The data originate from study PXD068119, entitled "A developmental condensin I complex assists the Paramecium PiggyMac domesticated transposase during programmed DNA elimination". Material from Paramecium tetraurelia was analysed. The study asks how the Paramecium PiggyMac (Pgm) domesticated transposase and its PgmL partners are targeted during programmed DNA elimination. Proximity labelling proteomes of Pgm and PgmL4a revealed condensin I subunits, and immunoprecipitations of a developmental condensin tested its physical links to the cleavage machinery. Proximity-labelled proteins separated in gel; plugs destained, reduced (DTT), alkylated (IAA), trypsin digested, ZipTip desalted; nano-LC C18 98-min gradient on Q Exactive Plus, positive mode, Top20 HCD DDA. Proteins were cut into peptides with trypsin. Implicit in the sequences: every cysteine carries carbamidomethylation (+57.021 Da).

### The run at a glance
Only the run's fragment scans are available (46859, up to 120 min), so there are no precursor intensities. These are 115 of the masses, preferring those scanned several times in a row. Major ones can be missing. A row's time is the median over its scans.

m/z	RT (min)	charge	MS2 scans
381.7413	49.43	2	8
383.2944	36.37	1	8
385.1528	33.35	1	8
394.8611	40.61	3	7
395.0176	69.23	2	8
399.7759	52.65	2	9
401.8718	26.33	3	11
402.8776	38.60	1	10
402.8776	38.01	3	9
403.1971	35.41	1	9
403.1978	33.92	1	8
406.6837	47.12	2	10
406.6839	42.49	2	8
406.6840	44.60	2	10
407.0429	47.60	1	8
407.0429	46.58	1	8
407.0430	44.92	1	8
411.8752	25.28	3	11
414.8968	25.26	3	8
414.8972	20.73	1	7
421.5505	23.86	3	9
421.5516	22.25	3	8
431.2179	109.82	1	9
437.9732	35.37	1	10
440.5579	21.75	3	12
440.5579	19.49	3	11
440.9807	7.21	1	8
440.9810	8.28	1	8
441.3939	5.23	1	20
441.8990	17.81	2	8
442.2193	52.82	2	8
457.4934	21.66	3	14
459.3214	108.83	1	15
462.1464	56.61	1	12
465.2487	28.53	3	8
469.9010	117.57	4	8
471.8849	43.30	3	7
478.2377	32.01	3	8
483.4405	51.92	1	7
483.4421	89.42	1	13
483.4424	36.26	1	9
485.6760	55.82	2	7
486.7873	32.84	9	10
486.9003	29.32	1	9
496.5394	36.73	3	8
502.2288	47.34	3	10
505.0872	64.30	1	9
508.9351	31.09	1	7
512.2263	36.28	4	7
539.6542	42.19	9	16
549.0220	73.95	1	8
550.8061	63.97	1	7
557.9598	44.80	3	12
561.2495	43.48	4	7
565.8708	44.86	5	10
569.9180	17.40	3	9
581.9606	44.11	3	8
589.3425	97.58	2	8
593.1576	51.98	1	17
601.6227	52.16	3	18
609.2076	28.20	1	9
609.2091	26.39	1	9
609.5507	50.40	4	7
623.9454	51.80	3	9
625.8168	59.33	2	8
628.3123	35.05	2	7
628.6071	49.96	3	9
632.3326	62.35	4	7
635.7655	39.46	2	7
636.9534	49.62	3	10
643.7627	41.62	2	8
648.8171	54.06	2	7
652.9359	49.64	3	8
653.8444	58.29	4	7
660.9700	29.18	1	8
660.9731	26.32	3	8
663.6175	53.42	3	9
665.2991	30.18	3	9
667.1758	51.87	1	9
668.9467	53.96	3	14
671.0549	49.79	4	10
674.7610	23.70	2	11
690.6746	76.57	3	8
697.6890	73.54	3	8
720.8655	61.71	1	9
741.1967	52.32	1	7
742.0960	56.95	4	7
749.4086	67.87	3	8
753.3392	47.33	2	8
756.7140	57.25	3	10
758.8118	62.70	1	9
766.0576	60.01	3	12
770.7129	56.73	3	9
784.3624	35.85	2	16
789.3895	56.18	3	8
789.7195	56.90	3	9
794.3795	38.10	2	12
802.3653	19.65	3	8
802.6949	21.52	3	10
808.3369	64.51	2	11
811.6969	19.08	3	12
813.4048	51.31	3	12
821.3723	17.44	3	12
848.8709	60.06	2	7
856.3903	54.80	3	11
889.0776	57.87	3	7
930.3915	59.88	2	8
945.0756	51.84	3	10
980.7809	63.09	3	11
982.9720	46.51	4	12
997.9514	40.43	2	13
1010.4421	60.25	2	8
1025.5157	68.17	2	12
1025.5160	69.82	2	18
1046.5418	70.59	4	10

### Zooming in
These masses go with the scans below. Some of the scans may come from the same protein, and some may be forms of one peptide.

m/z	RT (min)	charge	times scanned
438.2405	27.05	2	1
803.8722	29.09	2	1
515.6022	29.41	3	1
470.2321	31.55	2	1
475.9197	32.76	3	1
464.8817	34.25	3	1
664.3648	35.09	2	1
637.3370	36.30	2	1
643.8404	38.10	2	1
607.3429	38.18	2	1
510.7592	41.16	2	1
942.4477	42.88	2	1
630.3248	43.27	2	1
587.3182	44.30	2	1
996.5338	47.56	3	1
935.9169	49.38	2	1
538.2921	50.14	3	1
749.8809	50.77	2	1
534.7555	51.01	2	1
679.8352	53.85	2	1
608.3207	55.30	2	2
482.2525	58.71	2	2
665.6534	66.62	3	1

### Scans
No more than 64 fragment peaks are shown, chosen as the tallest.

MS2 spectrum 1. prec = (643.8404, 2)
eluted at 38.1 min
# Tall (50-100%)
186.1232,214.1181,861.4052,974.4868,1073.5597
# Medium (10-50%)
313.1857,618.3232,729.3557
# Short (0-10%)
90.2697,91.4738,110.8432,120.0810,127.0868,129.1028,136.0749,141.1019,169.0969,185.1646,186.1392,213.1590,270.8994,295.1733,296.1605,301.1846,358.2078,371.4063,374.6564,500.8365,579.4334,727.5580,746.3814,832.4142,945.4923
Peak assignments: 301.18 y3 | 358.21 y4 | 618.32 y6 | 746.38 y7 | 861.41 y8 | 974.49 y9 | 1073.56 y10 | 214.12 b2 | 313.19 b3 | 129.10 y1-H2O | 729.36 y7-NH3 | 295.17 b3-H2O | 296.16 b3-NH3 | 186.12 a2 | 185.16 int(VI-CO) | 213.16 int(VI) | 136.07 immonium Y
Best candidate: NVVIDQPYGGPK (prob. 99%)

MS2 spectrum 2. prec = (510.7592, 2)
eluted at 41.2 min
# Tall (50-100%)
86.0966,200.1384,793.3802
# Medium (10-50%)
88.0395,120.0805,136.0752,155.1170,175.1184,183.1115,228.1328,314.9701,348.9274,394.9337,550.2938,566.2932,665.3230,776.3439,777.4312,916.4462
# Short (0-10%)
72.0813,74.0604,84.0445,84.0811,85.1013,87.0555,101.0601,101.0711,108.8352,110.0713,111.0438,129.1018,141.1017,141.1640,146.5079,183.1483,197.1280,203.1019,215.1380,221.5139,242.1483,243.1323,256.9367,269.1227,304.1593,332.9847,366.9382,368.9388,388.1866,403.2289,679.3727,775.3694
Peak assignments: 175.12 y1 | 304.16 y2 | 403.23 y3 | 550.29 y4 | 665.32 y5 | 793.38 y6 | 228.13 b2 | 775.37 y6-H2O | 388.19 y6-H2O++ | 87.06 a1 | 200.14 a2 | 242.15 int(IQ) | 72.08 immonium V | 84.04 immonium E-H2O | 86.10 immonium L/I | 88.04 immonium D | 101.07 immonium Q | 120.08 immonium F
Best candidate: NIQDFVER (prob. 95%); alternatively NIQDIFDR (prob. 5%)
Another sequence also explains some of the peaks.

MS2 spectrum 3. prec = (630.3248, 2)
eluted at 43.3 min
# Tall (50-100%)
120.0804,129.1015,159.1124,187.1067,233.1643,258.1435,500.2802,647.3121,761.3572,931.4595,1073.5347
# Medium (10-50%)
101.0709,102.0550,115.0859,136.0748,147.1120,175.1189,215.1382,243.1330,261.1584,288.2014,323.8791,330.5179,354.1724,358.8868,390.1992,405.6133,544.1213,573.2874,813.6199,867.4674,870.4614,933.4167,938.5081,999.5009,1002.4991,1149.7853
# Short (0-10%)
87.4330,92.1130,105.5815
Peak assignments: 175.12 y1 | 288.20 y2 | 647.31 y5 | 761.36 y6 | 931.46 y8 | 1002.50 y9 | 1073.53 y10 | 187.11 b2 | 258.14 b3 | 867.47 y8-CH4SO | 159.11 a2
Best candidate: SVAAGLNPM(ox)DLR (prob. 99%)

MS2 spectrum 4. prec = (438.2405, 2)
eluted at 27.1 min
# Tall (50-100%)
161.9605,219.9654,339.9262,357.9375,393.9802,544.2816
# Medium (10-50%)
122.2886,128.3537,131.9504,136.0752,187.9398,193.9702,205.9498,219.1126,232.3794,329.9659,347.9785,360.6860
Peak assignments: 544.28 y5 | 219.11 b2
Best candidate: AFLPQSGR (prob. 55%); alternatively anything else (prob. 45%)

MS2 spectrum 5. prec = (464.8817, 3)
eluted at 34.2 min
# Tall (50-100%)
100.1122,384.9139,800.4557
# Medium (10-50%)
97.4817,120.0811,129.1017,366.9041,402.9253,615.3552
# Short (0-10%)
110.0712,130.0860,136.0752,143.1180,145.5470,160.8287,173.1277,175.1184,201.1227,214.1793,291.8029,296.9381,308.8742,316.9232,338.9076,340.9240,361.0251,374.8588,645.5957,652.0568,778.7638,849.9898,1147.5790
Peak assignments: no ion series assigned
Best candidate: no confident match

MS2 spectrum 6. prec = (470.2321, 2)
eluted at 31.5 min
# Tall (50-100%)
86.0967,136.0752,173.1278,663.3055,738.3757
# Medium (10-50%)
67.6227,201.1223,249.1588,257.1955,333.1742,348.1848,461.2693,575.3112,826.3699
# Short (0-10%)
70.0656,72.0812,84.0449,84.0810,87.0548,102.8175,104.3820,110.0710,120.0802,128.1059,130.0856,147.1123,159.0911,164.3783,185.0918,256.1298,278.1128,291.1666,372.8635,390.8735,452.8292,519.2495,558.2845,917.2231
Peak assignments: 147.11 y1 | 333.17 y3 | 519.25 y4 | 663.31 y6 | 826.37 y7 | 130.09 y1-NH3 | 249.16 a2 | 84.04 immonium E-H2O | 84.08 immonium K-NH3 | 86.10 immonium L/I | 136.08 immonium Y | 159.09 immonium W
Best candidate: LYSGWGEK (prob. 95%)

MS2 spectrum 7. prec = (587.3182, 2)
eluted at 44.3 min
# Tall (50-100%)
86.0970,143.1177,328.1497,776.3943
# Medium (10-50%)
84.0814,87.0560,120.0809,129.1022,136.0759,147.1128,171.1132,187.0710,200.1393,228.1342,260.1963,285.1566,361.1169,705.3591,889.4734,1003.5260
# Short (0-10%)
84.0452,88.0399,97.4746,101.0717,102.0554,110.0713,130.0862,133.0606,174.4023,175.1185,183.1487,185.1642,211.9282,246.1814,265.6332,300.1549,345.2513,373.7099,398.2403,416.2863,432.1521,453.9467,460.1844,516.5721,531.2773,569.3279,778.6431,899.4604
Peak assignments: 147.11 y1 | 246.18 y2 | 345.25 y3 | 416.29 y4 | 705.36 y6 | 776.39 y7 | 889.47 y8 | 1003.53 y9 | 171.11 b2 | 285.16 b3 | 398.24 b4 | 129.10 y1-H2O | 130.09 y1-NH3 | 143.12 a2 | 200.14 int(IN-CO) | 228.13 int(IN) | 300.15 int(EAV) | 361.12 int(ACE) | 432.15 int(ACEA) | 460.18 int(CEAV) | 84.05 immonium E-H2O | 84.08 immonium K-NH3 | 86.10 immonium L/I | 87.06 immonium N | 102.06 immonium E
Best candidate: GINLACEAVVK (prob. 99%)

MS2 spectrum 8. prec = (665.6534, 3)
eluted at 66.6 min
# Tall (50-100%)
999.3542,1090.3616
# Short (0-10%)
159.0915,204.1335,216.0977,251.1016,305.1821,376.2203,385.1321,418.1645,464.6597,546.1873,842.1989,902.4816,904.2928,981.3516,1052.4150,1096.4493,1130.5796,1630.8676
Peak assignments: 204.13 y2 | 305.18 y3 | 376.22 y4 | 902.48 y8 | 1130.58 y10 | 216.10 b2 | 385.13 b4-NH3
Best candidate: TNADYATQDLFEHLATGK (prob. 90%)

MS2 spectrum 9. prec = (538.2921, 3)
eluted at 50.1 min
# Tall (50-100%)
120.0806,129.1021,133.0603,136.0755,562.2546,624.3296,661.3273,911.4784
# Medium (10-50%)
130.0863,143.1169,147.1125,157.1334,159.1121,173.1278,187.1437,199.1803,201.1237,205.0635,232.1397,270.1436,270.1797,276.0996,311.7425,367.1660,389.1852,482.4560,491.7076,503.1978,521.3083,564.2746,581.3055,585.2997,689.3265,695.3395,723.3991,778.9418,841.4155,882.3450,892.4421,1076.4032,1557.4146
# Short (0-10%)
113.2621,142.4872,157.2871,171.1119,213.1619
Peak assignments: 147.11 y1 | 624.33 y5 | 723.40 y6 | 911.48 y8 | 205.06 b2 | 276.10 b3 | 389.19 b4 | 129.10 y1-H2O | 130.09 y1-NH3 | 585.30 b6-H2O | 120.08 immonium F
Best candidate: M(ox)GALITVSTVSDKFK (prob. 99%)
Probably mixed in: VGPNNVPYIVTNDGR/3 at m/z 538.95, with 232.14 y2 | 562.25 y5 | 581.31 b6 | 661.33 y6 | 841.42 b8

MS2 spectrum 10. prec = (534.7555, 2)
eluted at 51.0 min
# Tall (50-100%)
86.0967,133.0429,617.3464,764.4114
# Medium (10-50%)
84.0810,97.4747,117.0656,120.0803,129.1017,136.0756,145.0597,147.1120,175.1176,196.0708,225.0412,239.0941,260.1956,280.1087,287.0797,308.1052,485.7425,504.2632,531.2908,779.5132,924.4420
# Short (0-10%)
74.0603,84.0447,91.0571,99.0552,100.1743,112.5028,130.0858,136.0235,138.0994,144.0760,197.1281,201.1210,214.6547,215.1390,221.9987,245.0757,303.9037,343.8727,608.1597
Peak assignments: 147.11 y1 | 260.20 y2 | 504.26 y4 | 617.35 y5 | 764.41 y6 | 924.44 y7 | 145.06 b2 | 129.10 y1-H2O | 130.09 y1-NH3 | 287.08 b3-H2O | 117.07 a2 | 245.08 int(ED) | 280.11 int(CF-CO) | 308.11 int(CF) | 84.04 immonium E-H2O | 84.08 immonium K-NH3 | 86.10 immonium L/I | 120.08 immonium F | 133.04 immonium C(cam)
Best candidate: GSCFLEDLK (prob. 99%)

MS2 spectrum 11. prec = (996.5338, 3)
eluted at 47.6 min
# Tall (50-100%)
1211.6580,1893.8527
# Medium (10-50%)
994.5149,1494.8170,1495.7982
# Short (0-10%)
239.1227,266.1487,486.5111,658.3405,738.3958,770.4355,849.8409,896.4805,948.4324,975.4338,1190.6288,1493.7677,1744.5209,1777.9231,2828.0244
Peak assignments: 770.44 y8 | 1211.66 y13 | 1494.82 y16 | 658.34 b6 | 994.51 b10 | 1190.63 b12 | 1493.77 b15 | 738.40 b15-H2O++ | 266.15 int(PAP)
Best candidate: KPTETTPAPAPVTTTPSVPATATPVAASTPK (prob. 60%); alternatively anything else (prob. 40%)

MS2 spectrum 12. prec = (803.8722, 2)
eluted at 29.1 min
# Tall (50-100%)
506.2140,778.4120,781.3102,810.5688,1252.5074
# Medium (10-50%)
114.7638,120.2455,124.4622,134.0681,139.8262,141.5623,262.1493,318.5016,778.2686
Peak assignments: 262.15 y2 | 506.21 y4 | 781.31 y6 | 1252.51 y10
Best candidate: IIQDDQIM(ox)QEDSR (prob. 90%)

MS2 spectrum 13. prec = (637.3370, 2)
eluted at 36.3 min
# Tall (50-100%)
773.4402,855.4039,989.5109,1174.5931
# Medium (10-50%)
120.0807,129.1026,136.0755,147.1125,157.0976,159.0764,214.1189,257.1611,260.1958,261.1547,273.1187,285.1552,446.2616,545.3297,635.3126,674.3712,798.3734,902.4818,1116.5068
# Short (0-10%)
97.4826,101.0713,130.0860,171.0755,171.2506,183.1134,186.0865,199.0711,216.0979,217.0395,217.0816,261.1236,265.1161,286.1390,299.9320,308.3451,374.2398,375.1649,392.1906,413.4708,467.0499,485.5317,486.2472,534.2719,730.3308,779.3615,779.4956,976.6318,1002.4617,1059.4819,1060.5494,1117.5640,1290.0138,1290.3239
Peak assignments: 147.11 y1 | 260.20 y2 | 446.26 y4 | 545.33 y5 | 674.37 y6 | 773.44 y7 | 902.48 y8 | 989.51 y9 | 1060.55 y10 | 1117.56 y11 | 1174.59 y12 | 157.10 b2 | 214.12 b3 | 285.16 b4 | 130.09 y1-NH3 | 129.10 a2 | 257.16 a4 | 159.08 int(AS) | 186.09 int(GGA) | 199.07 int(SE-H2O) | 216.10 int(GAS) | 217.08 int(SE) | 273.12 int(GGAS) | 286.14 int(EVG)
Best candidate: VGGASEVEVGEIK (prob. 99%)

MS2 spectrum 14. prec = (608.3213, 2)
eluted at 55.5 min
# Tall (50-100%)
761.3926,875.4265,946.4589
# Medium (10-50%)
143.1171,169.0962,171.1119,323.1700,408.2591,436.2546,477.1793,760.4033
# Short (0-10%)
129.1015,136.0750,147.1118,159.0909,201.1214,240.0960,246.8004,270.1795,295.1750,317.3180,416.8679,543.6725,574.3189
Peak assignments: 147.11 y1 | 760.40 y6 | 875.43 y7 | 946.46 y8 | 171.11 b2 | 270.18 b3 | 129.10 y1-H2O | 143.12 a2 | 159.09 immonium W
Best candidate: GLVADDAWLQK (prob. 90%)

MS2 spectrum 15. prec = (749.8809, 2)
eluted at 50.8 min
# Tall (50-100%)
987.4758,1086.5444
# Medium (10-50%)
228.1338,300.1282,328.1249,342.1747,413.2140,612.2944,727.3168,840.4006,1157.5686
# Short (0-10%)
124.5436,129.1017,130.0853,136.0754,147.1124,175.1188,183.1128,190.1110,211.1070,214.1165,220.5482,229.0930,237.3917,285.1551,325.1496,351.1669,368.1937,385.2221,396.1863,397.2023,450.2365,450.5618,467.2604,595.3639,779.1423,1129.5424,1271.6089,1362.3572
Peak assignments: 147.11 y1 | 397.20 y3 | 612.29 y5 | 727.32 y6 | 840.40 y7 | 987.48 y8 | 1086.54 y9 | 1157.57 y10 | 1271.61 y11 | 228.13 b2 | 342.17 b3 | 413.21 b4 | 129.10 y1-H2O | 130.09 y1-NH3 | 211.11 b2-NH3 | 325.15 b3-NH3 | 396.19 b4-NH3 | 229.09 int(NN) | 285.16 int(NAV) | 300.13 int(NNA) | 136.08 immonium Y
Best candidate: LNNAVFLDNTSYK (prob. 99%)

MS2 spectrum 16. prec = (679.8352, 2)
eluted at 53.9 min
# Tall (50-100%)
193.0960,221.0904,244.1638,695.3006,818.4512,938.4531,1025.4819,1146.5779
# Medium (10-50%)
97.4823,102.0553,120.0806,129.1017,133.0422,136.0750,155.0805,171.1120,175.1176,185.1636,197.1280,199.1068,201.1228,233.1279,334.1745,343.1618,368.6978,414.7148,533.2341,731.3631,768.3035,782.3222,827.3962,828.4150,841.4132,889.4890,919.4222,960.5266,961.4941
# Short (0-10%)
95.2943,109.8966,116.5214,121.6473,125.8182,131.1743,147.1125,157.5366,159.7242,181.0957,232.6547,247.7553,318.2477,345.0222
Peak assignments: 147.11 y1 | 244.16 y2 | 841.41 y7 | 938.45 y8 | 1025.48 y9 | 221.09 b2 | 334.17 b3 | 129.10 y1-H2O | 193.10 a2 | 201.12 int(IS) | 695.30 int(PYFATD) | 120.08 immonium F | 136.08 immonium Y
Best candidate: GYISPYFATDPK (prob. 99%)

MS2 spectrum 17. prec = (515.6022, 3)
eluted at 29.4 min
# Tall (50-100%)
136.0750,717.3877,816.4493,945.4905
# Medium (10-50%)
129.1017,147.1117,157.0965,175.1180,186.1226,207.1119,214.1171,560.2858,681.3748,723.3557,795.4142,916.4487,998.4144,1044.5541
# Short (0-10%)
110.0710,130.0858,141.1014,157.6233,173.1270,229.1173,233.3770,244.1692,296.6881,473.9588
Relative to scan 13, the neutral mass is about 271.13 Da heavier. Recurring here: that scan's b2 and b3. Moved by the same mass: scan 13's y4 to 717.39 (y6 here), y5 to 816.45 (y7 here), y6 to 945.49 (y8 here), y7 to 1044.55 (y9 here).
Peak assignments: 175.12 y1 | 717.39 y6 | 816.45 y7 | 945.49 y8 | 1044.55 y9 | 723.36 y14++ | 157.10 b2 | 214.12 b3 | 129.10 a2 | 186.12 a3 | 229.12 int(EV)
Best candidate: VGGASEVEVGEIKDR (prob. 99%)

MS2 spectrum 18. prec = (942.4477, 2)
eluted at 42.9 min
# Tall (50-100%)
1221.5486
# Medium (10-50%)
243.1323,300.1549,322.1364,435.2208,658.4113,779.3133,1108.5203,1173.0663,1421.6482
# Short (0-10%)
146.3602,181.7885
Peak assignments: 1221.55 y11 | 1421.65 y13 | 243.13 b2 | 300.15 b3
Best candidate: LEGYTVNTDESDQTLAK (prob. 90%)

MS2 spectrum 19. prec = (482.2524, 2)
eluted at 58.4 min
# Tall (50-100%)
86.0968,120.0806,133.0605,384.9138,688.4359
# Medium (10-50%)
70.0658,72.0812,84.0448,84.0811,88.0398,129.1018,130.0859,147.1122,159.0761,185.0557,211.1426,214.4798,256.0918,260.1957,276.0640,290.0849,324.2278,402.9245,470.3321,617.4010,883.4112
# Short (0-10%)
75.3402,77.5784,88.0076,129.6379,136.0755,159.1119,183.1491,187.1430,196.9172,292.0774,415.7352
Peak assignments: 147.11 y1 | 260.20 y2 | 470.33 y4 | 617.40 y5 | 688.44 y6 | 276.06 b2 | 129.10 y1-H2O | 130.09 y1-NH3 | 88.04 a1 | 183.15 int(PI-CO) | 211.14 int(PI) | 324.23 int(PIL) | 70.07 immonium P | 84.08 immonium K-NH3 | 86.10 immonium L/I | 120.08 immonium F
Best candidate: DCAFPILK (prob. 99%)

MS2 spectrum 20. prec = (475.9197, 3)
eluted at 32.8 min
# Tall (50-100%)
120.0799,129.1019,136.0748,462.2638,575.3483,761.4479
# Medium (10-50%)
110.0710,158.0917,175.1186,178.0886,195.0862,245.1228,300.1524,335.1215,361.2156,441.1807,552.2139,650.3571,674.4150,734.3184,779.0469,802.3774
Peak assignments: 175.12 y1 | 361.22 y3 | 462.26 y4 | 575.35 y5 | 674.42 y6 | 761.45 y7 | 195.09 b2 | 552.21 b5 | 158.09 y1-NH3 | 245.12 y2-NH3 | 734.32 b7-H2O | 110.07 immonium H
Best candidate: GHDNQISVITVSR (prob. 99%)

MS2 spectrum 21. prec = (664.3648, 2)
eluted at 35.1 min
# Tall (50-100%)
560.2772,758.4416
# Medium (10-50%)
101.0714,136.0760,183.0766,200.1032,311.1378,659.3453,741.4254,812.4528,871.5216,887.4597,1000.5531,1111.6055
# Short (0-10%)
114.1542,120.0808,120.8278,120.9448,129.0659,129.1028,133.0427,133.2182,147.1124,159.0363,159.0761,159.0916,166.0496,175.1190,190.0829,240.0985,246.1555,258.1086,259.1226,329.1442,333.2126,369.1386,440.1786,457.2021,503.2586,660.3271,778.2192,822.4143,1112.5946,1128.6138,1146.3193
Peak assignments: 147.11 y1 | 333.21 y3 | 758.44 y7 | 871.52 y8 | 1000.55 y9 | 1128.61 y10 | 200.10 b2 | 457.20 b4 | 129.10 y1-H2O | 741.43 y7-NH3 | 1111.61 y10-NH3 | 183.08 b2-NH3 | 311.14 b3-NH3 | 440.18 b4-NH3 | 240.10 int(QE-H2O) | 258.11 int(QE) | 101.07 immonium Q
Best candidate: AQQELPTVQSVK (prob. 99%)

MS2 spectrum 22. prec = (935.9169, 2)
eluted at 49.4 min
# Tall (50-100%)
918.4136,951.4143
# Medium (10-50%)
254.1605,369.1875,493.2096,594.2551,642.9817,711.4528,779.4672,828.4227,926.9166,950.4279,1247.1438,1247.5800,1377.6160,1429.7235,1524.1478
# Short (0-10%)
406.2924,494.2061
Peak assignments: no ion series assigned
Best candidate: no peptide assigned

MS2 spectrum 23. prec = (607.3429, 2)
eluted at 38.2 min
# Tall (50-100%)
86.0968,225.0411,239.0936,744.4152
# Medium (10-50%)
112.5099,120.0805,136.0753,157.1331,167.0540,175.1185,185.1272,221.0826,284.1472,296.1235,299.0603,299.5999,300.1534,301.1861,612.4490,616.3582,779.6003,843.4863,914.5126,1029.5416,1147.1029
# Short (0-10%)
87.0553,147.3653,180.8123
Peak assignments: 301.19 y3 | 616.36 y6 | 744.42 y7 | 843.49 y8 | 914.51 y9 | 1029.54 y10 | 185.13 b2 | 300.15 b3 | 157.13 a2 | 86.10 immonium L/I
Best candidate: LADAVQTTLGPK (prob. 99%)

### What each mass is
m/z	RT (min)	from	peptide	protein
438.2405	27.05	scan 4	AFLPQSGR (uncertain)	Cilia- and flagella-associated protein 52 (A0EBD7), if the peptide is right
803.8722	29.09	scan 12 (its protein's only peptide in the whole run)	IIQDDQIM(ox)QEDSR	Nuclear condensin complex subunit 3 C-terminal domain-containing protein (A0BXY3) (rests on one peptide)
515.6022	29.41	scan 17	VGGASEVEVGEIKDR	Hsp60, putative (Q3SEA5)
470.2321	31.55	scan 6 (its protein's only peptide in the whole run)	LYSGWGEK	Ribosomal protein L37 (A0CFX7) (rests on one peptide)
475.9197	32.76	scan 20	GHDNQISVITVSR	Cilia- and flagella-associated protein 52 (A0EBD7)
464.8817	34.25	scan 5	unknown	-
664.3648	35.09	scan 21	AQQELPTVQSVK	Cilia- and flagella-associated protein 52 (A0EBD7)
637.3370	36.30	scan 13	VGGASEVEVGEIK	Hsp60, putative (Q3SEA5)
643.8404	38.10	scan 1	NVVIDQPYGGPK	Hsp60, putative (Q3SEA5)
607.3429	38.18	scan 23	LADAVQTTLGPK	Hsp60, putative (Q3SEA5)
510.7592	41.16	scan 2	NIQDFVER	Uncharacterized protein (A0CQL9)
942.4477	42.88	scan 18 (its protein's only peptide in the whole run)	LEGYTVNTDESDQTLAK	Probable threonine--tRNA ligase, cytoplasmic (A0CTP1) (rests on one peptide)
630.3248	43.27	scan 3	SVAAGLNPM(ox)DLR	Hsp60, putative (Q3SEA5)
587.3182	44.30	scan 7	GINLACEAVVK	Hsp60, putative (Q3SEA5)
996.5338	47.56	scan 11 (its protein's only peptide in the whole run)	KPTETTPAPAPVTTTPSVPATATPVAASTPK (uncertain)	Uncharacterized protein (A0BGP7), if the peptide is right (rests on one peptide)
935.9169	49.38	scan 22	unknown	-
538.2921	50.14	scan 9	M(ox)GALITVSTVSDKFK	40S ribosomal protein S25 (A0C3V6)
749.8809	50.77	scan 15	LNNAVFLDNTSYK	40S ribosomal protein S25 (A0C3V6)
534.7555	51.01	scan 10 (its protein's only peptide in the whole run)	GSCFLEDLK	WD40 repeat domain-containing protein (A0DJA3) (rests on one peptide)
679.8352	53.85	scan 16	GYISPYFATDPK	Hsp60, putative (Q3SEA5)
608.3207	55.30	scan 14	GLVADDAWLQK	Malate dehydrogenase (A0C8S6)
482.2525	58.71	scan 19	DCAFPILK	Malate dehydrogenase (A0C8S6)
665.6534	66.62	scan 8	TNADYATQDLFEHLATGK	Catalase (A0DIN2)

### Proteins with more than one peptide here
- Scans 1, 3, 7, 13, 16, 17 and 23: 7 peptides of Hsp60, putative (IBLD0021, Q3SEA5). These scans cover residues 47-58, 61-72, 130-141, 143-153, 222-233 and 405-419 of its 571 residues.
- Scans 9 and 15: 2 peptides of 40S ribosomal protein S25 (GSPATT00034952001, A0C3V6). These scans cover residues 103-115 and 124-138 of its 204 residues.
- Scans 14 and 19: 2 peptides of Malate dehydrogenase (GSPATT00036328001, A0C8S6). These scans cover residues 81-88 and 233-243 of its 356 residues.
- Scans 20 and 21: 2 peptides of Cilia- and flagella-associated protein 52 (GSPATT00025338001, A0EBD7). These scans cover residues 53-65 and 613-624 of its 667 residues. Scan 4 may belong here too.